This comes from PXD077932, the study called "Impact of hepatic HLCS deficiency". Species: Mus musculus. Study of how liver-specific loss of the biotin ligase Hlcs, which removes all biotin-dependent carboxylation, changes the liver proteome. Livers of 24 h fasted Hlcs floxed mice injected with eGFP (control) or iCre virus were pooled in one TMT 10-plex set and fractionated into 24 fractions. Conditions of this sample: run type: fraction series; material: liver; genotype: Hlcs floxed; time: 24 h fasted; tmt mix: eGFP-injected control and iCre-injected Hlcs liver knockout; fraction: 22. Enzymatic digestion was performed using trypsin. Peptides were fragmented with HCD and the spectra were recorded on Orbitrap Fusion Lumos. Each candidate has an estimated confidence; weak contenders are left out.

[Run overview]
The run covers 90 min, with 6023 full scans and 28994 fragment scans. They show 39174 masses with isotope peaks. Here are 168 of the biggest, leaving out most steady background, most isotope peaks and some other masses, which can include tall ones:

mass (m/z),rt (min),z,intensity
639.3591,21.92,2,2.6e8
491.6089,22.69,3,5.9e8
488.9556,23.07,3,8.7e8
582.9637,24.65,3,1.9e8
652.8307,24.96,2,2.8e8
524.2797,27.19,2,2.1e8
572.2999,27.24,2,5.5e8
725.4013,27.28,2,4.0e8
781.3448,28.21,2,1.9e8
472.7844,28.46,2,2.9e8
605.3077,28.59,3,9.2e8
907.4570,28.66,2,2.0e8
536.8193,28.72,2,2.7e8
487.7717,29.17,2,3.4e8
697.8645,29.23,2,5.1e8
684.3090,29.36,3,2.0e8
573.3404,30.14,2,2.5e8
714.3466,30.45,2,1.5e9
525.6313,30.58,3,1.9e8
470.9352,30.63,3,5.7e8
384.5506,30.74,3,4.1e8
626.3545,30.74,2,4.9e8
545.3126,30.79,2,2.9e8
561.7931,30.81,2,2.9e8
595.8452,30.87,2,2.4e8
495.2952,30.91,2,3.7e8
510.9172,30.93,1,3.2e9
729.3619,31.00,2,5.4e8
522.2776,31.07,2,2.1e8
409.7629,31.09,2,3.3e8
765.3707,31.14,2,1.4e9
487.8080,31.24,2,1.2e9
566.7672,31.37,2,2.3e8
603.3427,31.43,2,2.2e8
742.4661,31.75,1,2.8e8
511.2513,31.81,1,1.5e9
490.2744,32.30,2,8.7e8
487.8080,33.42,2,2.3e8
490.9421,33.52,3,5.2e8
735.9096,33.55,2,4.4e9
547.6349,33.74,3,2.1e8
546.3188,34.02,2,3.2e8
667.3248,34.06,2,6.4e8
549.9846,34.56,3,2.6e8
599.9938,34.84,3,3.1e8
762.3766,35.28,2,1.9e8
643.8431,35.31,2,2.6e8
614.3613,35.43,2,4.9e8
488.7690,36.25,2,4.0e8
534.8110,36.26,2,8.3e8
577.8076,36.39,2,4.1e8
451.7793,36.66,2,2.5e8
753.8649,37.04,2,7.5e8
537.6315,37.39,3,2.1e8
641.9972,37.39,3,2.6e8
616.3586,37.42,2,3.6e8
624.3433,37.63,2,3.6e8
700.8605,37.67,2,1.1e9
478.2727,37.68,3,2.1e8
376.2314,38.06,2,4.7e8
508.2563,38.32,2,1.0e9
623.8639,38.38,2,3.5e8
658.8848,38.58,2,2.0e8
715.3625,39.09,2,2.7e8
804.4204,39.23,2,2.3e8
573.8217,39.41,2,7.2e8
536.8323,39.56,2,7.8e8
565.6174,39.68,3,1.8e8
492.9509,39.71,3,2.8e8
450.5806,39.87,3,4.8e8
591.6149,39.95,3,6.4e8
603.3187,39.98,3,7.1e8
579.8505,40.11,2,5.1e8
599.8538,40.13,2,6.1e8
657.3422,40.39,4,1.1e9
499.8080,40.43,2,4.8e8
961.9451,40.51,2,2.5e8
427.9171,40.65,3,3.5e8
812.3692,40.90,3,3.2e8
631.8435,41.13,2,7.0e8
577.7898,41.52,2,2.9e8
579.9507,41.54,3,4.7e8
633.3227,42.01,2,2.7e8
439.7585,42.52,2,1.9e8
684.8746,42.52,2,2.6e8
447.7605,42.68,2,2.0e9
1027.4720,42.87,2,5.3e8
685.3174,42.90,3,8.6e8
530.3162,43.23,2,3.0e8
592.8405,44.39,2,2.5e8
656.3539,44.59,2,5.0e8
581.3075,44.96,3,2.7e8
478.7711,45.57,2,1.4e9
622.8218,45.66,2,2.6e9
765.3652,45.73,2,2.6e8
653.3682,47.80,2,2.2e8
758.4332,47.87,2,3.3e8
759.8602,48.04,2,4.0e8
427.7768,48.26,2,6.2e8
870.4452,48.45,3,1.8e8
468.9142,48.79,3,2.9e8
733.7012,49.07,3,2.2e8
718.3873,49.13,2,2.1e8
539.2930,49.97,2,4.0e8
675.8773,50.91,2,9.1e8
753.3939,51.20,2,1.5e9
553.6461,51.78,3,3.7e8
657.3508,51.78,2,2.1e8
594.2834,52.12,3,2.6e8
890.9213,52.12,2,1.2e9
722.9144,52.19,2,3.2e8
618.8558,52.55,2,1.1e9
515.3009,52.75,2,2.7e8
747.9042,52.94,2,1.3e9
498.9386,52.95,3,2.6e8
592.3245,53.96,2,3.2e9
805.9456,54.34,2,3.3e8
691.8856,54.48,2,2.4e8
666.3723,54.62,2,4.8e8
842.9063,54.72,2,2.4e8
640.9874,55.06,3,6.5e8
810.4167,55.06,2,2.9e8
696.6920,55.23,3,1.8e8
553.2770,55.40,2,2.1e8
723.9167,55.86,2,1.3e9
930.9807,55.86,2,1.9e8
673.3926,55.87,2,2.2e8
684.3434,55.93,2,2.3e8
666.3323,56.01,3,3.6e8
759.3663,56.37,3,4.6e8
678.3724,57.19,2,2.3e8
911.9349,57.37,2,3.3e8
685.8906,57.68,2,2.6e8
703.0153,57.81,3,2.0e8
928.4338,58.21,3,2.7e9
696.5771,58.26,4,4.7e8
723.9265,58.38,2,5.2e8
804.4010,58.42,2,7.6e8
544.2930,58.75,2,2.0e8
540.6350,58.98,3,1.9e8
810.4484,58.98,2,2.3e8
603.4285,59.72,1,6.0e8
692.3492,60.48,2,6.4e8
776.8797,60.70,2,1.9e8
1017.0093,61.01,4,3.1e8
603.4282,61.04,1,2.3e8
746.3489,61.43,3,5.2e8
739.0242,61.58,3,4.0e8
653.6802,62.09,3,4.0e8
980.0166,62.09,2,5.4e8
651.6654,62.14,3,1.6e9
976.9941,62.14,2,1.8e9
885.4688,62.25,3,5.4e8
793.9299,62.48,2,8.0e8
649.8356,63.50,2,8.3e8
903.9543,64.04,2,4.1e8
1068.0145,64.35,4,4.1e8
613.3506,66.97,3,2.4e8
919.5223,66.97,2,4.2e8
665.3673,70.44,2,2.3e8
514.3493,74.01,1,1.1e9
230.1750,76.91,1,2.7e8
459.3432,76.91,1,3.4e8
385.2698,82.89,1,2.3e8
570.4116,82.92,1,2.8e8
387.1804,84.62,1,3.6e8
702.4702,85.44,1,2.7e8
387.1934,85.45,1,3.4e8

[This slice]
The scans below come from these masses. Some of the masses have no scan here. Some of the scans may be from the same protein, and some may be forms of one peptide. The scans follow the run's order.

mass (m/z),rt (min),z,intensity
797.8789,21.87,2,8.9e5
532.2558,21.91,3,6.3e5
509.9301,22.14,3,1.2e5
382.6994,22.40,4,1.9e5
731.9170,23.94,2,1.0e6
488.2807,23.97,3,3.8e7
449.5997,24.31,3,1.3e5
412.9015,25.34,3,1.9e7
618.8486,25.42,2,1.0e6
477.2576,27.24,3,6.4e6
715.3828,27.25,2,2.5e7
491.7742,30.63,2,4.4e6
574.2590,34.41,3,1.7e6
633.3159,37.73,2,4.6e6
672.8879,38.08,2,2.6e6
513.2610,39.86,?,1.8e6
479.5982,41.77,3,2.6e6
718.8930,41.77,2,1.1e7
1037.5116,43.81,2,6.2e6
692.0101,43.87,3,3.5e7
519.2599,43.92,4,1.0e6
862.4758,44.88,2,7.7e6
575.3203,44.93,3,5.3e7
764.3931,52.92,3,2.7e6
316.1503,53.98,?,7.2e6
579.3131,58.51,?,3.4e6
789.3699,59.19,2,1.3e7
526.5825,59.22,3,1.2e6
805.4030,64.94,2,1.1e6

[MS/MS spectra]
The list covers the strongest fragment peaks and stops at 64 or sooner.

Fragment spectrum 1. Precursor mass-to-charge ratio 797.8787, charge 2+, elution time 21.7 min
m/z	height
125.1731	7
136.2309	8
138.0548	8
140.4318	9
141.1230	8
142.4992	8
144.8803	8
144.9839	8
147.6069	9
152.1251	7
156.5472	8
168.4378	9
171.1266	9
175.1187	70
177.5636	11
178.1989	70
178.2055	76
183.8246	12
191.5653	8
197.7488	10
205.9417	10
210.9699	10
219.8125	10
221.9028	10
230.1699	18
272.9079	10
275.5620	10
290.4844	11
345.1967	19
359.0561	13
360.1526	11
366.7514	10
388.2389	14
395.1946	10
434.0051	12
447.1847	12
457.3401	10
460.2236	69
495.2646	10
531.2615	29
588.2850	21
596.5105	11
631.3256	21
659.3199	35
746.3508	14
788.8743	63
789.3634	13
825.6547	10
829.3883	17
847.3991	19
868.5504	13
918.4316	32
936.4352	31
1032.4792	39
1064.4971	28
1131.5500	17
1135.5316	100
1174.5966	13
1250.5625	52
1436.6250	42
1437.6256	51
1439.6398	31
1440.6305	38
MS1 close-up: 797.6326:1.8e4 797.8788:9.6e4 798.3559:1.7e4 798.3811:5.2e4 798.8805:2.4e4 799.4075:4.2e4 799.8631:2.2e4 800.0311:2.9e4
Peaks accounted for: 175.1187 (y1 +R), 936.4352 (y9), 1064.4971 (y11 +GA), 1135.5316 (y12 +A), 1250.5625 (y13 +D), 345.1967 (b1 +[TMT6plex]-D), 460.2236 (b2 +D), 531.2615 (b3 +A), 588.2850 (b4 +G), 659.3199 (b5 +A), 746.3508 (b6 +S), 847.3991 (b7 +T), 918.4316 (b8 +A), 1032.4792 (b9 +N), 1131.5500 (b10 +V), 360.1526 (y3-NH3), 447.1847 (y4-NH3), 829.3883 (b7-H2O), 631.3256 (a5), 788.8743 (precursor-H2O++), 789.3634 (precursor-NH3++), 230.1699 (tag ion)
ID: [TMT6plex]-DDAGASTANVSSDR
Match probability: 0.99
From: Coiled-coil domain-containing protein 43 (Ccdc43, Q9CR29)

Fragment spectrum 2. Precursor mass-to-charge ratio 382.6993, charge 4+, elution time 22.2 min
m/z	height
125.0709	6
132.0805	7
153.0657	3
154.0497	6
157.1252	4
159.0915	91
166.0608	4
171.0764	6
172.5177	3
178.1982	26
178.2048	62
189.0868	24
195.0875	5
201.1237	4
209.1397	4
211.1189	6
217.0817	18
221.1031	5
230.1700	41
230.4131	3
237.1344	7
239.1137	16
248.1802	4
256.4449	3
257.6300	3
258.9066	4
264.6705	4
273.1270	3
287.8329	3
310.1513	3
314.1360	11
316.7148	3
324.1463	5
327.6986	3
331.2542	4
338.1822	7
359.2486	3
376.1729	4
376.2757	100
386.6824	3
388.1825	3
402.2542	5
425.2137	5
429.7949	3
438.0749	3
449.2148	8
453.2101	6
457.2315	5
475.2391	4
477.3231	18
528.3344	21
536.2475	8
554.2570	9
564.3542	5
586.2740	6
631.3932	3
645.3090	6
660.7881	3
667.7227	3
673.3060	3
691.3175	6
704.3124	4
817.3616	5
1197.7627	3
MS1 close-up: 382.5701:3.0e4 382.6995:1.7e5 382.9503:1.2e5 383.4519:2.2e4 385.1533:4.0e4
Peaks accounted for: 376.2757 (y1 +K[TMT6plex]), 477.3231 (y2 +T), 564.3542 (y3 +S), 217.0817 (b2 +SE), 453.2101 (b4 +VH), 554.2570 (b5 +T), 691.3175 (b6 +H), 359.2486 (y1-NH3), 536.2475 (b5-H2O), 673.3060 (b6-H2O), 189.0868 (a2), 425.2137 (a4), 209.1397 (int(VH-CO)), 211.1189 (int(HT-CO)), 221.1031 (int(HT-H2O)), 237.1344 (int(VH)), 239.1137 (int(HT)), 324.1463 (int(HW)), 338.1822 (int(VHT)), 376.1729 (int(HTH)), 475.2391 (int(VHTH)), 159.0915 (immonium W), 230.1700 (tag ion)
ID: SEVHTHWSSTK[TMT6plex]
Match probability: 0.99
From: Apolipoprotein B-100 (Apob, E9Q414)

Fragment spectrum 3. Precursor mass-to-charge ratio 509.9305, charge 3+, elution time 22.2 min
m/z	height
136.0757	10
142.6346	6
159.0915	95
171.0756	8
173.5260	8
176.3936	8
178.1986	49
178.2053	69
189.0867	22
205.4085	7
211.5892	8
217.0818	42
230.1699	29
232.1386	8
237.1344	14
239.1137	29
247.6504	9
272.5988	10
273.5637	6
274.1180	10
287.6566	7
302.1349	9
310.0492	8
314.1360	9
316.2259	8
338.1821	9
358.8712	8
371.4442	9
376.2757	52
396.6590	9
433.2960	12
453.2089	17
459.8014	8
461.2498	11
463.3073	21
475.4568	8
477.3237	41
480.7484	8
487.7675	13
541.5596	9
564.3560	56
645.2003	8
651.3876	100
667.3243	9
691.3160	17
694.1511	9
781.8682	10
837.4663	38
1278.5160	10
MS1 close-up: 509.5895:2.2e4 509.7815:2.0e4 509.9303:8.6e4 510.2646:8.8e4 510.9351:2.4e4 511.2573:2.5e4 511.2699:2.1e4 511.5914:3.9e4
Same neutral mass as scan 2, in a different charge state and at about the same time. Shared peaks include that scan's b2, b4, b6, y1, y2 and y3.
Peaks accounted for: 376.2757 (y1 +K[TMT6plex]), 477.3237 (y2 +T), 564.3560 (y3 +S), 651.3876 (y4 +S), 837.4663 (y5 +W), 487.7675 (y6++ +H), 217.0818 (b2 +SE), 453.2089 (b4 +VH), 691.3160 (b6 +TH), 189.0867 (a2), 237.1344 (int(VH)), 239.1137 (int(HT)), 274.1180 (int(WS)), 338.1821 (int(VHT)), 159.0915 (immonium W), 230.1699 (tag ion)
ID: SEVHTHWSSTK[TMT6plex]
Match probability: 0.99
From: Apolipoprotein B-100 (Apob, E9Q414)

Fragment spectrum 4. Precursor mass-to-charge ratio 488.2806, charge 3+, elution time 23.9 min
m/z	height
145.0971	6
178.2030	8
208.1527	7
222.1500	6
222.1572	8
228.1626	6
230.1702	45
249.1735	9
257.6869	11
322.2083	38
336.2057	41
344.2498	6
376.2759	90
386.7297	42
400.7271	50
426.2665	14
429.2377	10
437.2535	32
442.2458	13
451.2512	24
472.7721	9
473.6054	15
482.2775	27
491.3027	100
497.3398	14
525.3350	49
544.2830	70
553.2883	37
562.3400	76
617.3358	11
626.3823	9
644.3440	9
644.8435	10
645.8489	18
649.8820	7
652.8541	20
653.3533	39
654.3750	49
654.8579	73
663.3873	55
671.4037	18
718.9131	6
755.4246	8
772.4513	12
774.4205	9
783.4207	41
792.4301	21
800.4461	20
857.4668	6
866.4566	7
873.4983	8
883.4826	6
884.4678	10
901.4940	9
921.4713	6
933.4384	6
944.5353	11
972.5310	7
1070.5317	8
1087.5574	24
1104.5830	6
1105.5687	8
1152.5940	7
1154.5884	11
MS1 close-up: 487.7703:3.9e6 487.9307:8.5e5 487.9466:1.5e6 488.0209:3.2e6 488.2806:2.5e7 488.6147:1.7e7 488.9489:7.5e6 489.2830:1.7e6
Peaks accounted for: 376.2759 (y1 +K[TMT6plex]), 491.3027 (y2 +D), 562.3400 (y3 +A), 663.3873 (y4 +T), 792.4301 (y5 +E), 921.4713 (y6 +E), 222.1500 (b2++ +[TMT6plex]-RG), 671.4037 (b4 +VE), 336.2057 (b4++), 800.4461 (b5 +E), 400.7271 (b5++), 901.4940 (b6 +T), 451.2512 (b6++), 972.5310 (b7 +A), 1087.5574 (b8 +D), 544.2830 (b8++), 774.4205 (y5-H2O), 426.2665 (b2-NH3), 525.3350 (b3-NH3), 654.3750 (b4-NH3), 783.4207 (b5-NH3), 883.4826 (b6-H2O), 884.4678 (b6-NH3), 442.2458 (b6-H2O++), 1070.5317 (b8-NH3), 772.4513 (a5), 873.4983 (a6), 944.5353 (a7), 482.2775 (precursor-H2O+++), 230.1702 (tag ion)
ID: [TMT6plex]-RGVEETADK[TMT6plex]
Match probability: 0.99
From: 17-beta-hydroxysteroid dehydrogenase 13 (Hsd17b13, Q8VCR2)

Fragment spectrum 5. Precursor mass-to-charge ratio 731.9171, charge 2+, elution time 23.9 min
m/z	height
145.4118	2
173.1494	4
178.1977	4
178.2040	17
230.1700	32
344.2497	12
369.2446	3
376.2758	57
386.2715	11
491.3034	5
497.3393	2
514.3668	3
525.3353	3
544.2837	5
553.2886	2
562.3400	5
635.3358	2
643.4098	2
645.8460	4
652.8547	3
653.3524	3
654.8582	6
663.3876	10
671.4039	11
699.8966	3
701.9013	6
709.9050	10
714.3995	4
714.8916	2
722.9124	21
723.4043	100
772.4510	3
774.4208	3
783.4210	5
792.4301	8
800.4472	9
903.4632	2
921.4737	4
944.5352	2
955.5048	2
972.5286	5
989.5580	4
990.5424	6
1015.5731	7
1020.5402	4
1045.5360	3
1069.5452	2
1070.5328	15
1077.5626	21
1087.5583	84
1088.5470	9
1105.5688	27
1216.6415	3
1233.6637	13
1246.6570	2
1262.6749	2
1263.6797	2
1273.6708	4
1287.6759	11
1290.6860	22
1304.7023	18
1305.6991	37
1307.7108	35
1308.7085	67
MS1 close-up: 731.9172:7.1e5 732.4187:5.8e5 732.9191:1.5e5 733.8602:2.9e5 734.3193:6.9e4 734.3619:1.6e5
Same neutral mass as scan 4, in a different charge state and at about the same time. Shared peaks include that scan's b8, b8++, y1, y2, y3, y4, y5 and y6.
Peaks accounted for: 376.2758 (y1 +K[TMT6plex]), 491.3034 (y2 +D), 562.3400 (y3 +A), 663.3876 (y4 +T), 792.4301 (y5 +E), 921.4737 (y6 +E), 1020.5402 (y7 +V), 1077.5626 (y8 +G), 386.2715 (b1 +[TMT6plex]-R), 671.4039 (b4 +GVE), 800.4472 (b5 +E), 972.5286 (b7 +TA), 1087.5583 (b8 +D), 544.2837 (b8++), 774.4208 (y5-H2O), 903.4632 (y6-H2O), 525.3353 (b3-NH3), 783.4210 (b5-NH3), 955.5048 (b7-NH3), 1069.5452 (b8-H2O), 1070.5328 (b8-NH3), 514.3668 (a3), 643.4098 (a4), 772.4510 (a5), 944.5352 (a7), 722.9124 (precursor-H2O++), 723.4043 (precursor-NH3++), 230.1700 (tag ion)
ID: [TMT6plex]-RGVEETADK[TMT6plex]
Match probability: 0.99
From: 17-beta-hydroxysteroid dehydrogenase 13 (Hsd17b13, Q8VCR2)

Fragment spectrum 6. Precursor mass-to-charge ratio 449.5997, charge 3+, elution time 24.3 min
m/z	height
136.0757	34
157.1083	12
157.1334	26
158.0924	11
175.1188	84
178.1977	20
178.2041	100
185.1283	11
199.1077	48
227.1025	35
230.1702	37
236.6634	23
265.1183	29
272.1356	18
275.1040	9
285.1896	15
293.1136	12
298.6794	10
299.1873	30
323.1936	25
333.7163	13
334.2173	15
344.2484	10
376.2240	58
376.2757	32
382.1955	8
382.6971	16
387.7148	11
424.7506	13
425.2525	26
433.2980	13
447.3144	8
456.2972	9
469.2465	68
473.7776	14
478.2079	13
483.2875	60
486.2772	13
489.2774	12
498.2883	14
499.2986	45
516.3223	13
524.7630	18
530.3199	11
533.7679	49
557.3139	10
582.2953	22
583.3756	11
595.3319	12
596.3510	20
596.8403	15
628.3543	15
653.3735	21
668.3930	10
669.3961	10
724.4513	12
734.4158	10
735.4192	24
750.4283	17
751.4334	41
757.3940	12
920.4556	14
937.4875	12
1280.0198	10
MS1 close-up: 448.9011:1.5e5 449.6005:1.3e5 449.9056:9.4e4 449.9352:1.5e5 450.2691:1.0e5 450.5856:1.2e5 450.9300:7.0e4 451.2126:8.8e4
Peaks accounted for: 175.1188 (y1 +R), 499.2986 (y4 +PIN), 596.3510 (y5 +P), 298.6794 (y5++), 653.3735 (y6 +G), 750.4283 (y7 +P), 299.1873 (b4++), 376.2240 (b6++ +PG), 424.7506 (b7++ +P), 157.1083 (y1-H2O), 158.0924 (y1-NH3), 272.1356 (y2-NH3), 483.2875 (b3-NH3), 734.4158 (b6-NH3), 230.1702 (tag ion)
ID: [TMT6plex]-RGGPPGPPINR
Match probability: 0.99
From: Eukaryotic translation initiation factor 4 gamma 1 (Eif4g1, Q6NZJ6)

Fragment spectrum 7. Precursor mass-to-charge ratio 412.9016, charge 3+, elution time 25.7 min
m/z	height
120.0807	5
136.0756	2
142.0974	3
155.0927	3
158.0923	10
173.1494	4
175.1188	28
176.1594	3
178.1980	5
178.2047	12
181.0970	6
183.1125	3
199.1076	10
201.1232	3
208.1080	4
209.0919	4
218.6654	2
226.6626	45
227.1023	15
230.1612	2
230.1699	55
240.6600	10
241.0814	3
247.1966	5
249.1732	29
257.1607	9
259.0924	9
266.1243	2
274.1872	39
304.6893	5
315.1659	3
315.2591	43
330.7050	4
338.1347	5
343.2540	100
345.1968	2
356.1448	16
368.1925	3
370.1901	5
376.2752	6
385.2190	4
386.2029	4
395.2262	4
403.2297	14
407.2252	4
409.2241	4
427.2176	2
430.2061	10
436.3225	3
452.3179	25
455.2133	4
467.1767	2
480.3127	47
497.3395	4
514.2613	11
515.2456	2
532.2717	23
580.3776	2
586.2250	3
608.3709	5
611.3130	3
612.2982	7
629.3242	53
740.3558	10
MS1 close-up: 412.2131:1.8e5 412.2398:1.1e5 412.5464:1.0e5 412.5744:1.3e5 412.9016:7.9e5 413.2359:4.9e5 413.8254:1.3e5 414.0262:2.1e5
Peaks accounted for: 175.1188 (y1 +R), 274.1872 (y2 +V), 403.2297 (y3 +E), 532.2717 (y4 +E), 629.3242 (y5 +P), 315.1659 (y5++), 343.2540 (b1 +[TMT6plex]-L), 480.3127 (b2 +H), 240.6600 (b2++), 608.3709 (b3 +Q), 304.6893 (b3++), 158.0923 (y1-NH3), 257.1607 (y2-NH3), 385.2190 (y3-H2O), 386.2029 (y3-NH3), 514.2613 (y4-H2O), 515.2456 (y4-NH3), 611.3130 (y5-H2O), 612.2982 (y5-NH3), 740.3558 (y6-NH3), 370.1901 (y6-H2O++), 409.2241 (b5-NH3++), 315.2591 (a1), 452.3179 (a2), 580.3776 (a3), 407.2252 (precursor-NH3+++), 199.1076 (int(PE-CO)), 209.0919 (int(PE-H2O)), 227.1023 (int(PE)), 241.0814 (int(EE-H2O)), 259.0924 (int(EE)), 266.1243 (int(HQ)), 338.1347 (int(PEE-H2O)), 356.1448 (int(PEE)), 455.2133 (int(PEEV)), 230.1699 (tag ion)
ID: [TMT6plex]-LHQPEEVR
Match probability: 0.99
From: Ectonucleoside triphosphate diphosphohydrolase 5 (Entpd5, Q9WUZ9)

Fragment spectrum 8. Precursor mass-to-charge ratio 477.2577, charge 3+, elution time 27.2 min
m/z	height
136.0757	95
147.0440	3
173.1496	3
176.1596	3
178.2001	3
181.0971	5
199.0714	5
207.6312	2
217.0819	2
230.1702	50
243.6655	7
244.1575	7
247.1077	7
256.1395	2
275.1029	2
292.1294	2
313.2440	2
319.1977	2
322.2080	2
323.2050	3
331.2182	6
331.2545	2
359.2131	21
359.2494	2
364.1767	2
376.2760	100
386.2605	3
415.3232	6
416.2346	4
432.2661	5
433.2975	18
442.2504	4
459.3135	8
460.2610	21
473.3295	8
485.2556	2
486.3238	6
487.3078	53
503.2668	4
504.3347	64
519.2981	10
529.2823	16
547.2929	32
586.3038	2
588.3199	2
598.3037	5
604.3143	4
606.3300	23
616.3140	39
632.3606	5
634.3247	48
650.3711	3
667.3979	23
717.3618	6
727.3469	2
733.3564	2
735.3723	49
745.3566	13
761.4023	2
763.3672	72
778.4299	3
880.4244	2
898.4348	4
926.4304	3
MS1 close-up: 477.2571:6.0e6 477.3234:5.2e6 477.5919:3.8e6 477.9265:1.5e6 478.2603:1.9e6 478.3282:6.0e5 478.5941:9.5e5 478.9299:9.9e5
Peaks accounted for: 376.2760 (y1 +K[TMT6plex]), 504.3347 (y2 +Q), 667.3979 (y3 +Y), 359.2131 (b1 +[TMT6plex]-E), 460.2610 (b2 +T), 547.2929 (b3 +S), 634.3247 (b4 +S), 763.3672 (b5 +E), 926.4304 (b6 +Y), 359.2494 (y1-NH3), 486.3238 (y2-H2O), 487.3078 (y2-NH3), 244.1575 (y2-NH3++), 650.3711 (y3-NH3), 778.4299 (y4-H2O), 442.2504 (b2-H2O), 529.2823 (b3-H2O), 616.3140 (b4-H2O), 745.3566 (b5-H2O), 331.2182 (a1), 432.2661 (a2), 519.2981 (a3), 606.3300 (a4), 735.3723 (a5), 898.4348 (a6), 199.0714 (int(SE-H2O)), 217.0819 (int(SE)), 292.1294 (int(YQ)), 136.0757 (immonium Y), 230.1702 (tag ion)
ID: [TMT6plex]-ETSSEYQK[TMT6plex]
Match probability: 0.99
From: Histamine N-methyltransferase (Hnmt, Q91VF2)

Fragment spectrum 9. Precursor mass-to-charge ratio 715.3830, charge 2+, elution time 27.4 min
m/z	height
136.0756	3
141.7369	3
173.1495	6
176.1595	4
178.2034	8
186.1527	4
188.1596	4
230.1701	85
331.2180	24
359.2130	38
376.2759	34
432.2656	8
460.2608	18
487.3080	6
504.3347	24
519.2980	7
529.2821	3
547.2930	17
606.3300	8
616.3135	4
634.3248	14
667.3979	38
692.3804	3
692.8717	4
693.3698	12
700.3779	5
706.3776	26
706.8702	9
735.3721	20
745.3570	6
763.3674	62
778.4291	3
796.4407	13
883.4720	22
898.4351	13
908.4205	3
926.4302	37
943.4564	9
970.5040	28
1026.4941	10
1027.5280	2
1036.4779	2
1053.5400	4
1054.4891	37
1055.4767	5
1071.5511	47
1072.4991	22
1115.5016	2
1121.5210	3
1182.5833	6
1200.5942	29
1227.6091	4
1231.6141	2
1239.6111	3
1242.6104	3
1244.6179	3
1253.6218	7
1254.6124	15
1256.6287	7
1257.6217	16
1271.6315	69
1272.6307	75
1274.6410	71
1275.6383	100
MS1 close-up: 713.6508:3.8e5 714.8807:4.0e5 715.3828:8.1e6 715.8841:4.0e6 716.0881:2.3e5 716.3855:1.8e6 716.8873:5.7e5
The same neutral mass as scan 8, at another charge and at about the same time. Shared peaks include that scan's b2, b3, b4, b5, b6, y1, y2 and y3.
Peaks accounted for: 376.2759 (y1 +K[TMT6plex]), 504.3347 (y2 +Q), 667.3979 (y3 +Y), 796.4407 (y4 +E), 883.4720 (y5 +S), 970.5040 (y6 +S), 1071.5511 (y7 +T), 359.2130 (b1 +[TMT6plex]-E), 460.2608 (b2 +T), 547.2930 (b3 +S), 634.3248 (b4 +S), 763.3674 (b5 +E), 926.4302 (b6 +Y), 1054.4891 (b7 +Q), 487.3080 (y2-NH3), 778.4291 (y4-H2O), 1053.5400 (y7-H2O), 529.2821 (b3-H2O), 616.3135 (b4-H2O), 745.3570 (b5-H2O), 908.4205 (b6-H2O), 1036.4779 (b7-H2O), 331.2180 (a1), 432.2656 (a2), 519.2980 (a3), 606.3300 (a4), 735.3721 (a5), 898.4351 (a6), 1026.4941 (a7), 706.3776 (precursor-H2O++), 706.8702 (precursor-NH3++), 136.0756 (immonium Y), 230.1701 (tag ion)
ID: [TMT6plex]-ETSSEYQK[TMT6plex]
Match probability: 0.99
From: Histamine N-methyltransferase (Hnmt, Q91VF2)

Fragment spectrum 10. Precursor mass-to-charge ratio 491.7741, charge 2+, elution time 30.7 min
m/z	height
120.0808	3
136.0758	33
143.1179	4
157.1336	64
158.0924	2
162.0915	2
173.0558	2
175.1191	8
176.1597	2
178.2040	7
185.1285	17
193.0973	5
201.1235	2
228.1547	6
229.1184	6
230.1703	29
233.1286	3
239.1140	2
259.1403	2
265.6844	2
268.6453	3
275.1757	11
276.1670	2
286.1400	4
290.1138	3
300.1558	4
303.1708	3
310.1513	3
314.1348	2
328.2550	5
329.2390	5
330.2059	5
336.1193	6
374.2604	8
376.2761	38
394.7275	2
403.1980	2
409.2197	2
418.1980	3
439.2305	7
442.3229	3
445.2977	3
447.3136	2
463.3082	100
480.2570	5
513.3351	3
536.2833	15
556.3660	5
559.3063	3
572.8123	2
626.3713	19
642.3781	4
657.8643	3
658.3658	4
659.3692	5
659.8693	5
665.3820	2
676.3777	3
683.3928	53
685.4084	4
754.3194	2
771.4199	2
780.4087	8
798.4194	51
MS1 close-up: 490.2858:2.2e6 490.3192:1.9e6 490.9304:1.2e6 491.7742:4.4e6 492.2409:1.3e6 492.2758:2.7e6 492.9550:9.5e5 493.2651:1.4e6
Peaks accounted for: 376.2761 (y1 +K[TMT6plex]), 463.3082 (y2 +S), 626.3713 (y3 +Y), 683.3928 (y4 +G), 798.4194 (y5 +D), 185.1285 (b2 +AL), 300.1558 (b3 +D), 445.2977 (y2-H2O), 665.3820 (y4-H2O), 780.4087 (y5-H2O), 157.1336 (a2), 173.0558 (int(DG)), 201.1235 (int(LD-CO)), 229.1184 (int(LD)), 286.1400 (int(LDG)), 336.1193 (int(DGY)), 136.0758 (immonium Y), 230.1703 (tag ion)
ID: ALDGYSK[TMT6plex]
Match probability: 0.98
From: AP-2 complex subunit alpha-1 (Ap2a1, P17426) (or a close relative)

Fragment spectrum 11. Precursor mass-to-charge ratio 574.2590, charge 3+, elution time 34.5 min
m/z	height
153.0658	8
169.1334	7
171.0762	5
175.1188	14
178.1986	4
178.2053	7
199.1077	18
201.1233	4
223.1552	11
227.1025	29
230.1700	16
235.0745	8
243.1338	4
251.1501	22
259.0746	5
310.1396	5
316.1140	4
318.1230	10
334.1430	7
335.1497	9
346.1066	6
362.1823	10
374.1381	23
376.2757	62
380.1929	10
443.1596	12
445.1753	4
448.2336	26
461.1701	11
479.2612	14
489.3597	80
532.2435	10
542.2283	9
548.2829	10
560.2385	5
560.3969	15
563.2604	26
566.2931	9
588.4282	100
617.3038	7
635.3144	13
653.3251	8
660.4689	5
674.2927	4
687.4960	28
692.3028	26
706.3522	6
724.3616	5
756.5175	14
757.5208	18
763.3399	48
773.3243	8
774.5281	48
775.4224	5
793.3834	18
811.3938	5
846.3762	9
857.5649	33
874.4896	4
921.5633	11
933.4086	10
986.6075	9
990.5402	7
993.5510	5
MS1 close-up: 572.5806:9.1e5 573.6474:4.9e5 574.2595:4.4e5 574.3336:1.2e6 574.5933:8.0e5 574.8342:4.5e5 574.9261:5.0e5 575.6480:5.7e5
Peaks accounted for: 175.1188 (y1 +R), 335.1497 (y2 +C[Carbamidomethyl]), 448.2336 (y3 +L), 563.2604 (y4 +D), 692.3028 (y5 +E), 763.3399 (y6 +A), 251.1501 (b2 +HL), 380.1929 (b3 +E), 479.2612 (b4 +V), 566.2931 (b5 +S), 653.3251 (b6 +S), 724.3616 (b7 +A), 811.3938 (b8 +S), 318.1230 (y2-NH3), 674.2927 (y5-H2O), 846.3762 (y7-CH4SO), 933.4086 (y8-CH4SO), 362.1823 (b3-H2O), 548.2829 (b5-H2O), 635.3144 (b6-H2O), 706.3522 (b7-H2O), 793.3834 (b8-H2O), 223.1552 (a2), 316.1140 (int(AED))
ID: HLEVSSASM[Oxidation]AEDLC[Carbamidomethyl]R
Match probability: 0.99
From: GRIP1-associated protein 1 (Gripap1, Q8VD04)

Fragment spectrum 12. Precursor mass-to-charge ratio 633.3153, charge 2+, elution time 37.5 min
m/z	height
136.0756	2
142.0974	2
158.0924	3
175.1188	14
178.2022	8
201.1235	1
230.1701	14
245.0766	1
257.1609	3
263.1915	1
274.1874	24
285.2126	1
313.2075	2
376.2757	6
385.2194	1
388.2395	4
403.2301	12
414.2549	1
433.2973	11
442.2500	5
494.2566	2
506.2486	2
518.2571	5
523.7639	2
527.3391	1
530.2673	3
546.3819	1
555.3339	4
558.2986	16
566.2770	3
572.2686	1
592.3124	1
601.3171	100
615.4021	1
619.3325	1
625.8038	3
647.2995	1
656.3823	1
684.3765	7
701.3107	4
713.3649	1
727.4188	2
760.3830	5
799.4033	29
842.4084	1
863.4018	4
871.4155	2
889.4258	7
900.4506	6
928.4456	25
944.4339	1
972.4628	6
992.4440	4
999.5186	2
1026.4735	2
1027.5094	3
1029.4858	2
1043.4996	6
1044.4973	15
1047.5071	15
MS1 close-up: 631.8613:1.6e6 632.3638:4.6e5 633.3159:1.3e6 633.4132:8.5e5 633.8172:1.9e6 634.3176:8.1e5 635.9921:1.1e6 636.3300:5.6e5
Peaks accounted for: 175.1188 (y1 +R), 274.1874 (y2 +V), 403.2301 (y3 +E), 518.2571 (y4 +D), 647.2995 (y5 +E), 760.3830 (y6 +L), 889.4258 (y7 +E), 506.2486 (b2 +[TMT6plex]-M[Oxidation]E), 619.3325 (b3 +L), 863.4018 (b5 +ED), 992.4440 (b6 +E), 158.0924 (y1-NH3), 257.1609 (y2-NH3), 385.2194 (y3-H2O), 871.4155 (y7-H2O), 442.2500 (b2-CH4SO), 555.3339 (b3-CH4SO), 601.3171 (b3-H2O), 684.3765 (b4-CH4SO), 799.4033 (b5-CH4SO), 928.4456 (b6-CH4SO), 1027.5094 (b7-CH4SO), 245.0766 (int(ED)), 230.1701 (tag ion)
ID: [TMT6plex]-M[Oxidation]ELEDEVR
Match probability: 0.99
From: Apolipoprotein B-100 (Apob, E9Q414)

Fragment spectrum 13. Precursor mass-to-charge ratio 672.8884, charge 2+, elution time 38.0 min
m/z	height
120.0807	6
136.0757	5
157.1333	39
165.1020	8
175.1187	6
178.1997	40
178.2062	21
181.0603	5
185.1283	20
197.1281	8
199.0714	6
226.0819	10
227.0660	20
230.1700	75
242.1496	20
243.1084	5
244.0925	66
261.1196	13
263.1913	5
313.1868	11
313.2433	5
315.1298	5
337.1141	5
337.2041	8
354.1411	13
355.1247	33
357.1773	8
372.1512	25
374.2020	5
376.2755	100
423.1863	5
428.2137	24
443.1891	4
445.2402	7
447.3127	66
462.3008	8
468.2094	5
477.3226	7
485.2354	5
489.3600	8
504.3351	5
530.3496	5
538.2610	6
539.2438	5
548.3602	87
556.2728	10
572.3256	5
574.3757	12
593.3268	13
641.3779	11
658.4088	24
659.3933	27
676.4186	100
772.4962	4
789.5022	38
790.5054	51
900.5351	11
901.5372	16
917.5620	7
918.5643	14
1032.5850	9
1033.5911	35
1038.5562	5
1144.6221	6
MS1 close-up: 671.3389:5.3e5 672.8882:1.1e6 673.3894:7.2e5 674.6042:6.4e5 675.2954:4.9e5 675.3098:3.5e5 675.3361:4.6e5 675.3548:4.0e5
Peaks accounted for: 376.2755 (y1 +K[TMT6plex]), 447.3127 (y2 +A), 548.3602 (y3 +T), 676.4186 (y4 +Q), 789.5022 (y5 +I), 917.5620 (y6 +Q), 1032.5850 (y7 +D), 185.1283 (b2 +AL), 313.1868 (b3 +Q), 428.2137 (b4 +D), 556.2728 (b5 +Q), 530.3496 (y3-H2O), 658.4088 (y4-H2O), 659.3933 (y4-NH3), 900.5351 (y6-NH3), 538.2610 (b5-H2O), 539.2438 (b5-NH3), 157.1333 (a2), 242.1496 (int(LQ)), 244.0925 (int(QD)), 357.1773 (int(LQD)), 372.1512 (int(QDQ)), 485.2354 (int(LQDQ)), 230.1700 (tag ion)
ID: ALQDQIQTAK[TMT6plex]
Match probability: 0.99
From: GRIP1-associated protein 1 (Gripap1, Q8VD04)

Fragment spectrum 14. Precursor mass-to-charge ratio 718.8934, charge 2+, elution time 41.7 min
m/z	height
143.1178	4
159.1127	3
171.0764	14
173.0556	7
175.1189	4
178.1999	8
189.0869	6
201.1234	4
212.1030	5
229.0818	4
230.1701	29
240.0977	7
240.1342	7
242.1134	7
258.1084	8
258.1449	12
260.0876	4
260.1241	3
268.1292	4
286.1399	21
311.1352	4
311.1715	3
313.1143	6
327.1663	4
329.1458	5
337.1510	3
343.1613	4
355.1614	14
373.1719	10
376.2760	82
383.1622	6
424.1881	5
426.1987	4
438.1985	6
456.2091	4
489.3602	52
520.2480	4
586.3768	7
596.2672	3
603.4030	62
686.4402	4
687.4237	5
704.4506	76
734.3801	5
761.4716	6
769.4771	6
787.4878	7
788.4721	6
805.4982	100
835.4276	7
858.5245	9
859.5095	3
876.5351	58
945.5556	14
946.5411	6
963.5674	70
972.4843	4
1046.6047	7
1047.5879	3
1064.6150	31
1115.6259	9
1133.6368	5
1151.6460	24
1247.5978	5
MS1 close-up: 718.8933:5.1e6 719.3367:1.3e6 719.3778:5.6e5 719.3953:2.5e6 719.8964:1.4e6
Peaks accounted for: 376.2760 (y1 +K[TMT6plex]), 489.3602 (y2 +L), 603.4030 (y3 +N), 704.4506 (y4 +T), 805.4982 (y5 +T), 876.5351 (y6 +A), 963.5674 (y7 +S), 1064.6150 (y8 +T), 1151.6460 (y9 +S), 173.0556 (b2 +DG), 286.1399 (b3 +L), 373.1719 (b4 +S), 586.3768 (y3-NH3), 686.4402 (y4-H2O), 687.4237 (y4-NH3), 787.4878 (y5-H2O), 788.4721 (y5-NH3), 858.5245 (y6-H2O), 859.5095 (y6-NH3), 945.5556 (y7-H2O), 946.5411 (y7-NH3), 1046.6047 (y8-H2O), 1047.5879 (y8-NH3), 1133.6368 (y9-H2O), 268.1292 (b3-H2O), 355.1614 (b4-H2O), 456.2091 (b5-H2O), 258.1449 (a3), 171.0764 (int(ST-H2O)), 189.0869 (int(ST)), 201.1234 (int(LS)), 242.1134 (int(TSA-H2O)), 260.1241 (int(TSA)), 230.1701 (tag ion)
ID: DGLSTSATTNLK[TMT6plex]
Match probability: 0.99
From: Apolipoprotein B-100 (Apob, E9Q414)

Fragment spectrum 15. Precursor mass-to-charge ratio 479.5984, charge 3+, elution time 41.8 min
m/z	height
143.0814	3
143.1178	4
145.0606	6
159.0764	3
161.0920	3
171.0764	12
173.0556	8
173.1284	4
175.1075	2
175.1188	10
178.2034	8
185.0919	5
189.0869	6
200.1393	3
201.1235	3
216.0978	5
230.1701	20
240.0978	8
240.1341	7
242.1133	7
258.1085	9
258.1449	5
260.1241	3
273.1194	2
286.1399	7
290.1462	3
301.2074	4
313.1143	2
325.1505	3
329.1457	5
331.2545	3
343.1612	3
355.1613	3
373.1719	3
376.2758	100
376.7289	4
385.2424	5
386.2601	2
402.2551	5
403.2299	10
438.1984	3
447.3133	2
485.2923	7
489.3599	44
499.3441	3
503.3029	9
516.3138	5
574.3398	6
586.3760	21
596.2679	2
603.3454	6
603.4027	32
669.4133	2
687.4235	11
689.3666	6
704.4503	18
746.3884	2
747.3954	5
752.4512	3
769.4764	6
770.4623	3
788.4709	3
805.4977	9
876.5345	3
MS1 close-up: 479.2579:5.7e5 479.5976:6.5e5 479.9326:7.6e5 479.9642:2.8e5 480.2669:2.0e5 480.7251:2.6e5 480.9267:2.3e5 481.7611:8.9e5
The same neutral mass as scan 14, at another charge and at about the same time. Shared peaks include that scan's b3, b4, y1, y2, y3, y4, y5 and y6.
Peaks accounted for: 376.2758 (y1 +K[TMT6plex]), 489.3599 (y2 +L), 603.4027 (y3 +N), 704.4503 (y4 +T), 805.4977 (y5 +T), 876.5345 (y6 +A), 173.0556 (b2 +DG), 286.1399 (b3 +L), 373.1719 (b4 +S), 586.3760 (y3-NH3), 687.4235 (y4-NH3), 788.4709 (y5-NH3), 355.1613 (b4-H2O), 145.0606 (a2), 258.1449 (a3), 159.0764 (int(SA)), 161.0920 (int(ST-CO)), 171.0764 (int(ST-H2O)), 173.1284 (int(LS-CO)), 189.0869 (int(ST)), 201.1235 (int(LS)), 216.0978 (int(TN)), 242.1133 (int(TSA-H2O)), 260.1241 (int(TSA)), 230.1701 (tag ion)
ID: DGLSTSATTNLK[TMT6plex]
Match probability: 0.99
From: Apolipoprotein B-100 (Apob, E9Q414)

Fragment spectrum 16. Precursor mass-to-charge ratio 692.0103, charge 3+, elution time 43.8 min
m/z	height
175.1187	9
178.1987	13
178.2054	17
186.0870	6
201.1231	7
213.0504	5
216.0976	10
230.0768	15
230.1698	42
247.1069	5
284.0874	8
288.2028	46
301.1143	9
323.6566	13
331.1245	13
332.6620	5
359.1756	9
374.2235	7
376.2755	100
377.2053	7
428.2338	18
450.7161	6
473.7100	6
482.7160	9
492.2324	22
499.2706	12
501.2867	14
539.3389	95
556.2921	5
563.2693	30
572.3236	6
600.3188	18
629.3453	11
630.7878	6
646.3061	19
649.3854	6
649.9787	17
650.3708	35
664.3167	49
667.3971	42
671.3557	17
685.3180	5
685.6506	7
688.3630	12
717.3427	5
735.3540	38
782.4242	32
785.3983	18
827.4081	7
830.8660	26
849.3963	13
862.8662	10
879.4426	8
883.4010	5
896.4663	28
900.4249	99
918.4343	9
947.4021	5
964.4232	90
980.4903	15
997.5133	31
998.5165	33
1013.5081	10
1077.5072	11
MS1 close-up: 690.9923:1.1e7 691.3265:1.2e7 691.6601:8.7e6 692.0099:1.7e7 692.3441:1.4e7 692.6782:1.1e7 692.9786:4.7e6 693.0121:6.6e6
Peaks accounted for: 376.2755 (y1 +K[TMT6plex]), 539.3389 (y2 +Y), 667.3971 (y3 +Q), 782.4242 (y4 +D), 896.4663 (y5 +N), 997.5133 (y6 +T), 377.2053 (b1 +[TMT6plex]-M[Oxidation]), 492.2324 (b2 +D), 563.2693 (b3 +A), 664.3167 (b4 +T), 735.3540 (b5 +A), 849.3963 (b6 +N), 964.4232 (b7 +D), 1077.5072 (b8 +I), 649.3854 (y3-H2O), 650.3708 (y3-NH3), 879.4426 (y5-NH3), 980.4903 (y6-NH3), 428.2338 (b2-CH4SO), 499.2706 (b3-CH4SO), 600.3188 (b4-CH4SO), 646.3061 (b4-H2O), 671.3557 (b5-CH4SO), 717.3427 (b5-H2O), 785.3983 (b6-CH4SO), 900.4249 (b7-CH4SO), 947.4021 (b7-NH3), 1013.5081 (b8-CH4SO), 186.0870 (int(AN)), 216.0976 (int(TN)), 230.0768 (int(ND)), 301.1143 (int(AND)), 331.1245 (int(TND)), 230.1698 (tag ion), 998.5165 (y6 13C)
ID: [TMT6plex]-M[Oxidation]DATANDITNDQYK[TMT6plex]
Match probability: 0.99
From: Protein disulfide-isomerase A4 (Pdia4, P08003)

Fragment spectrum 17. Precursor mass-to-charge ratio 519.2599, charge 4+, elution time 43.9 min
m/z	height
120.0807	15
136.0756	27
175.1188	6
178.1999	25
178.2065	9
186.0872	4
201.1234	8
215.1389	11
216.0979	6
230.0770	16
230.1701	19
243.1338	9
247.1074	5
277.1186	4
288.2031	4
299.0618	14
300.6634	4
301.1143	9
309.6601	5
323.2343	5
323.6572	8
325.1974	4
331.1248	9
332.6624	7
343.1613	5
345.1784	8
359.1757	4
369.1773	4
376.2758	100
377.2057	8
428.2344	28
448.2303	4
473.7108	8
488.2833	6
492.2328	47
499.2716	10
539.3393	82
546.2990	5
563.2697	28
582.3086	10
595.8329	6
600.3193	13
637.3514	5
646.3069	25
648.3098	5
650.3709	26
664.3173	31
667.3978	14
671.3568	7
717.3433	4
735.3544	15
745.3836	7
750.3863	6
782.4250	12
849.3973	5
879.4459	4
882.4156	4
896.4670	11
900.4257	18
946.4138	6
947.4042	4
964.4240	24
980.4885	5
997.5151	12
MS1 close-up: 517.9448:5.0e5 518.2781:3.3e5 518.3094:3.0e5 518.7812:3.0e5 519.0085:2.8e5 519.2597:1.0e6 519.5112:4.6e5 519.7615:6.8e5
Same neutral mass as scan 16, in a different charge state and at about the same time. Recurring here: that scan's b6, b7, y1, y2, y3, y4, y5 and y6.
Peaks accounted for: 376.2758 (y1 +K[TMT6plex]), 539.3393 (y2 +Y), 667.3978 (y3 +Q), 782.4250 (y4 +D), 896.4670 (y5 +N), 997.5151 (y6 +T), 377.2057 (b1 +[TMT6plex]-M[Oxidation]), 492.2328 (b2 +D), 563.2697 (b3 +A), 664.3173 (b4 +T), 735.3544 (b5 +A), 849.3973 (b6 +N), 964.4240 (b7 +D), 650.3709 (y3-NH3), 879.4459 (y5-NH3), 980.4885 (y6-NH3), 428.2344 (b2-CH4SO), 499.2716 (b3-CH4SO), 600.3193 (b4-CH4SO), 646.3069 (b4-H2O), 671.3568 (b5-CH4SO), 717.3433 (b5-H2O), 900.4257 (b7-CH4SO), 946.4138 (b7-H2O), 947.4042 (b7-NH3), 186.0872 (int(AN)), 215.1389 (int(IT)), 216.0979 (int(TN)), 230.0770 (int(ND)), 301.1143 (int(AND)), 331.1248 (int(TND)), 343.1613 (int(NDI)), 136.0756 (immonium Y), 230.1701 (tag ion)
ID: [TMT6plex]-M[Oxidation]DATANDITNDQYK[TMT6plex]
Match probability: 0.99
From: Protein disulfide-isomerase A4 (Pdia4, P08003)

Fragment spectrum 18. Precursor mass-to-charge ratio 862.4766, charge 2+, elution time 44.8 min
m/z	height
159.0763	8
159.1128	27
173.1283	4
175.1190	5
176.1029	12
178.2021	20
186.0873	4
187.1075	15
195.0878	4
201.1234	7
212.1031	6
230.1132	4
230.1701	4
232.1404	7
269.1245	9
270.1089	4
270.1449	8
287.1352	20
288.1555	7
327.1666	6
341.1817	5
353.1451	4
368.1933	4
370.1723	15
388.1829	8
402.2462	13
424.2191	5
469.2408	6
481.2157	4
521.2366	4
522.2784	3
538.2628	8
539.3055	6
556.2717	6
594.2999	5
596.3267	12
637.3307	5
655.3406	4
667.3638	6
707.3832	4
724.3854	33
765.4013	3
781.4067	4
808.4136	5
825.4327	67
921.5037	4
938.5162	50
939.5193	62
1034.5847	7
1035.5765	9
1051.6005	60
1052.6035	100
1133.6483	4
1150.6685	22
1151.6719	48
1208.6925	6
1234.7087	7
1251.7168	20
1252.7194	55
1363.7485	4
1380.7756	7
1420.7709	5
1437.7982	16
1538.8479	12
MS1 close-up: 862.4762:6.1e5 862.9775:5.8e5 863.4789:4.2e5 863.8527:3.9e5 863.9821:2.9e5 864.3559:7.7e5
Peaks accounted for: 175.1190 (y1 +R), 232.1404 (y2 +G), 402.2462 (y4 +GI), 539.3055 (y5 +H), 596.3267 (y6 +G), 667.3638 (y7 +A), 724.3854 (y8 +G), 825.4327 (y9 +T), 938.5162 (y10 +I), 1051.6005 (y11 +L), 1150.6685 (y12 +V), 1251.7168 (y13 +T), 187.1075 (b2 +SV), 288.1555 (b3 +T), 522.2784 (y5-NH3), 808.4136 (y9-NH3), 1133.6483 (y12-NH3), 270.1449 (b3-H2O), 327.1666 (b4-H2O), 556.2717 (b6-H2O), 655.3406 (b7-H2O), 159.1128 (a2), 159.0763 (int(TG)), 173.1283 (int(VT-CO)), 186.0873 (int(GQ)), 195.0878 (int(GH)), 201.1234 (int(VT)), 212.1031 (int(QT-H2O)), 230.1132 (int(QT)), 269.1245 (int(TGQ-H2O)), 287.1352 (int(TGQ)), 388.1829 (int(TGQT))
ID: SVTGQTVLITGAGHGIGR
Match probability: 0.99
From: 17-beta-hydroxysteroid dehydrogenase 13 (Hsd17b13, Q8VCR2)

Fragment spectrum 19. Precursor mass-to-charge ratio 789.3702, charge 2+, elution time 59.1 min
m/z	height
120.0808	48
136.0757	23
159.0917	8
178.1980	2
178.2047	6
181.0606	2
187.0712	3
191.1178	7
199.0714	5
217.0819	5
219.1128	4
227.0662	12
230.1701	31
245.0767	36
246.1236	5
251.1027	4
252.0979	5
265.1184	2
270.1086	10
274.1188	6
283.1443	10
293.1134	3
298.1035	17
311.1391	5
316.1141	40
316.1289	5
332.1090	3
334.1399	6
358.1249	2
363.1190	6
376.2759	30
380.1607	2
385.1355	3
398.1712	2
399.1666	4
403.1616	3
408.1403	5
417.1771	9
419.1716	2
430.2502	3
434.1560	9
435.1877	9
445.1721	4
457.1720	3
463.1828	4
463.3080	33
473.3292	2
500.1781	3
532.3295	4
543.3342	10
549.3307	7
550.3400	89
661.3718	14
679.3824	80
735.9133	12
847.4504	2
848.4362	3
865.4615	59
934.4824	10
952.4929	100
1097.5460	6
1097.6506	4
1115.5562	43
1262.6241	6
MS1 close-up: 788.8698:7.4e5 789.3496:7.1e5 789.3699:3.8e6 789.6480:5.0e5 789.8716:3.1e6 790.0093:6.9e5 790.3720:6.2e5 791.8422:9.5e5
Peaks accounted for: 376.2759 (y1 +K[TMT6plex]), 463.3080 (y2 +S), 550.3400 (y3 +S), 679.3824 (y4 +E), 865.4615 (y5 +W), 952.4929 (y6 +S), 1115.5562 (y7 +Y), 1262.6241 (y8 +F), 245.0767 (b2 +ED), 316.1141 (b3 +A), 463.1828 (b4 +F), 532.3295 (y3-H2O), 661.3718 (y4-H2O), 847.4504 (y5-H2O), 848.4362 (y5-NH3), 934.4824 (y6-H2O), 1097.5460 (y7-H2O), 227.0662 (b2-H2O), 298.1035 (b3-H2O), 445.1721 (b4-H2O), 217.0819 (a2), 435.1877 (a4), 187.0712 (int(DA)), 191.1178 (int(AF-CO)), 219.1128 (int(AF)), 246.1236 (int(SW-CO)), 251.1027 (int(YS)), 274.1188 (int(SW)), 283.1443 (int(FY-CO)), 311.1391 (int(FY)), 316.1289 (int(WE)), 334.1399 (int(DAF)), 380.1607 (int(FYS-H2O)), 398.1712 (int(FYS)), 403.1616 (int(SWE)), 120.0808 (immonium F), 136.0757 (immonium Y), 159.0917 (immonium W), 230.1701 (tag ion)
ID: EDAFYSWESSK[TMT6plex]
Match probability: 0.99
From: Eukaryotic translation initiation factor 4 gamma 1 (Eif4g1, Q6NZJ6)

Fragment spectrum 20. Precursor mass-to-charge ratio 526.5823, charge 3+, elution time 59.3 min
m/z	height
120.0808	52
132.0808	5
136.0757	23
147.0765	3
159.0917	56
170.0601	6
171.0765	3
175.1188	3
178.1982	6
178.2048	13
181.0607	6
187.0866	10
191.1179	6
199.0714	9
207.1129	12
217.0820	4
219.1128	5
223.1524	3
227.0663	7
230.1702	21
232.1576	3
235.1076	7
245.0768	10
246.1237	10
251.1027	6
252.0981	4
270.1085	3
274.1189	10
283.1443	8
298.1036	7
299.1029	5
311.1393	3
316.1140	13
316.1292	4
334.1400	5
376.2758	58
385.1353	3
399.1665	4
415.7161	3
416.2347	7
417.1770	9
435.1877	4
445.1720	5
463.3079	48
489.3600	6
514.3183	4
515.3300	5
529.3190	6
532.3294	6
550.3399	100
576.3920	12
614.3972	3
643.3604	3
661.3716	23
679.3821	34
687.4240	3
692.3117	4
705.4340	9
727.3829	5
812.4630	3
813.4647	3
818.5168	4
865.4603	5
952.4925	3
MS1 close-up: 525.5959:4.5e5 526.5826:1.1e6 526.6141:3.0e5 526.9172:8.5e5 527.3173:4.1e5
The same neutral mass as scan 19, in a different charge state and at about the same time. Recurring here: scan 19's b2, b3, y1, y2, y3, y4, y5 and y6.
Peaks accounted for: 376.2758 (y1 +K[TMT6plex]), 463.3079 (y2 +S), 232.1576 (y2++), 550.3399 (y3 +S), 679.3821 (y4 +E), 865.4603 (y5 +W), 952.4925 (y6 +S), 245.0768 (b2 +ED), 316.1140 (b3 +A), 223.1524 (y2-H2O++), 532.3294 (y3-H2O), 661.3716 (y4-H2O), 227.0663 (b2-H2O), 298.1036 (b3-H2O), 445.1720 (b4-H2O), 217.0820 (a2), 191.1179 (int(AF-CO)), 219.1128 (int(AF)), 246.1237 (int(SW-CO)), 251.1027 (int(YS)), 274.1189 (int(SW)), 283.1443 (int(FY-CO)), 311.1393 (int(FY)), 316.1292 (int(WE)), 334.1400 (int(DAF)), 120.0808 (immonium F), 136.0757 (immonium Y), 159.0917 (immonium W), 230.1702 (tag ion)
ID: EDAFYSWESSK[TMT6plex]
Match probability: 0.99
From: Eukaryotic translation initiation factor 4 gamma 1 (Eif4g1, Q6NZJ6)

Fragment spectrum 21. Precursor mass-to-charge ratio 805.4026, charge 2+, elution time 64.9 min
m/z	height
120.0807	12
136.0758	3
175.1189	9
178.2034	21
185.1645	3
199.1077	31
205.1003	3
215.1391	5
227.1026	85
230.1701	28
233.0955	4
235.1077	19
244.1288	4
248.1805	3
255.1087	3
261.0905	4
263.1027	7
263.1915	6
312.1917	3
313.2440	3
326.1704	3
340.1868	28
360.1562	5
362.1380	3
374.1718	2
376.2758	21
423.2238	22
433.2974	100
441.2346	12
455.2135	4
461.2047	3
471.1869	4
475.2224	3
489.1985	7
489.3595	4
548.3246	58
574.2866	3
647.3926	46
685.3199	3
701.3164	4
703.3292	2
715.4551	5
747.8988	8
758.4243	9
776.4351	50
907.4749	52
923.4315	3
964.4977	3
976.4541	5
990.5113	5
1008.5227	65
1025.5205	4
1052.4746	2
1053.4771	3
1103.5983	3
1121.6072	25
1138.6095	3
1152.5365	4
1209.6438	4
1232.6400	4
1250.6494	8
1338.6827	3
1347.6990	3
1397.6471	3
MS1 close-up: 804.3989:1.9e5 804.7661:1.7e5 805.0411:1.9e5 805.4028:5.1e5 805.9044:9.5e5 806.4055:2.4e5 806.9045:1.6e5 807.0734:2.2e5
Peaks accounted for: 376.2758 (y1 +K[TMT6plex]), 433.2974 (y2 +G), 548.3246 (y3 +D), 647.3926 (y4 +V), 776.4351 (y5 +E), 907.4749 (y6 +M), 1008.5227 (y7 +T), 1121.6072 (y8 +L), 1250.6494 (y9 +E), 1347.6990 (y10 +P), 263.1027 (b2 +DF), 360.1562 (b3 +P), 489.1985 (b4 +E), 703.3292 (b6 +LT), 758.4243 (y5-H2O), 990.5113 (y7-H2O), 1103.5983 (y8-H2O), 1232.6400 (y9-H2O), 471.1869 (b4-H2O), 685.3199 (b6-H2O), 235.1077 (a2), 461.2047 (a4), 199.1077 (int(PE-CO)), 205.1003 (int(TM-CO)), 215.1391 (int(LT)), 227.1026 (int(PE)), 233.0955 (int(TM)), 261.0905 (int(ME)), 340.1868 (int(PEL)), 362.1380 (int(TME)), 374.1718 (int(FPE)), 441.2346 (int(PELT)), 475.2224 (int(ELTM)), 701.3164 (int(PELTME)), 120.0807 (immonium F), 230.1701 (tag ion)
ID: DFPELTMEVDGK[TMT6plex]
Match probability: 0.99
From: V-type proton ATPase catalytic subunit A (Atp6v1a, P50516)

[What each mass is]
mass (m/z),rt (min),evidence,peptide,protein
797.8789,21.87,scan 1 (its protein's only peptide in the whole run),[TMT6plex]-DDAGASTANVSSDR,Ccdc43 (rests on one peptide)
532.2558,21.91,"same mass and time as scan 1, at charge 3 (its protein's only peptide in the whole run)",[TMT6plex]-DDAGASTANVSSDR,Ccdc43 (rests on one peptide)
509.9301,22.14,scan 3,SEVHTHWSSTK[TMT6plex],Apob
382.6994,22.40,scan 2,SEVHTHWSSTK[TMT6plex],Apob
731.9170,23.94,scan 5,[TMT6plex]-RGVEETADK[TMT6plex],Hsd17b13
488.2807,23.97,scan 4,[TMT6plex]-RGVEETADK[TMT6plex],Hsd17b13
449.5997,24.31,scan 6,[TMT6plex]-RGGPPGPPINR,Eif4g1
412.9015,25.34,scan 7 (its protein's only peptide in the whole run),[TMT6plex]-LHQPEEVR,Entpd5 (rests on one peptide)
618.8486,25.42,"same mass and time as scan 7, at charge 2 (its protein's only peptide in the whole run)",[TMT6plex]-LHQPEEVR,Entpd5 (rests on one peptide)
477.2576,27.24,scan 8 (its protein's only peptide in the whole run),[TMT6plex]-ETSSEYQK[TMT6plex],Hnmt (rests on one peptide)
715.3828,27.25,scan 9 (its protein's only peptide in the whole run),[TMT6plex]-ETSSEYQK[TMT6plex],Hnmt (rests on one peptide)
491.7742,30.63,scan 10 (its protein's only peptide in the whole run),ALDGYSK[TMT6plex],Ap2a1 (or a close relative) (rests on one peptide)
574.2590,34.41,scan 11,HLEVSSASM[Oxidation]AEDLC[Carbamidomethyl]R,Gripap1
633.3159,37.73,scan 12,[TMT6plex]-M[Oxidation]ELEDEVR,Apob
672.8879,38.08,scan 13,ALQDQIQTAK[TMT6plex],Gripap1
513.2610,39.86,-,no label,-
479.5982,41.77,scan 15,DGLSTSATTNLK[TMT6plex],Apob
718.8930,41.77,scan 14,DGLSTSATTNLK[TMT6plex],Apob
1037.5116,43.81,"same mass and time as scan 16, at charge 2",[TMT6plex]-M[Oxidation]DATANDITNDQYK[TMT6plex],Pdia4
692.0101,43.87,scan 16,[TMT6plex]-M[Oxidation]DATANDITNDQYK[TMT6plex],Pdia4
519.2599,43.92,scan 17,[TMT6plex]-M[Oxidation]DATANDITNDQYK[TMT6plex],Pdia4
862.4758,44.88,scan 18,SVTGQTVLITGAGHGIGR,Hsd17b13
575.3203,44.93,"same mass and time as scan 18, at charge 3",SVTGQTVLITGAGHGIGR,Hsd17b13
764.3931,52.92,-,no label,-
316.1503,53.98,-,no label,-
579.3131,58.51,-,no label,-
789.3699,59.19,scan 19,EDAFYSWESSK[TMT6plex],Eif4g1
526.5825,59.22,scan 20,EDAFYSWESSK[TMT6plex],Eif4g1
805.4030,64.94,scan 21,DFPELTMEVDGK[TMT6plex],Atp6v1a

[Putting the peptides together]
- Scans 2, 3, 12, 14 and 15: 3 peptides of Apolipoprotein B-100 (Apob, E9Q414). These scans cover residues 534-541, 1135-1145 and 1650-1661 of its 4505 residues.
- Scans 4, 5 and 18: 2 peptides of 17-beta-hydroxysteroid dehydrogenase 13 (Hsd17b13, Q8VCR2). These scans cover residues 33-50 and 71-79 of its 304 residues.
- Scans 6, 19 and 20: 2 peptides of Eukaryotic translation initiation factor 4 gamma 1 (Eif4g1, Q6NZJ6). These scans cover residues 1036-1046 and 1557-1567 of its 1600 residues.
- Scans 11 and 13: 2 peptides of GRIP1-associated protein 1 (Gripap1, Q8VD04). These scans cover residues 308-317 and 696-710 of its 806 residues.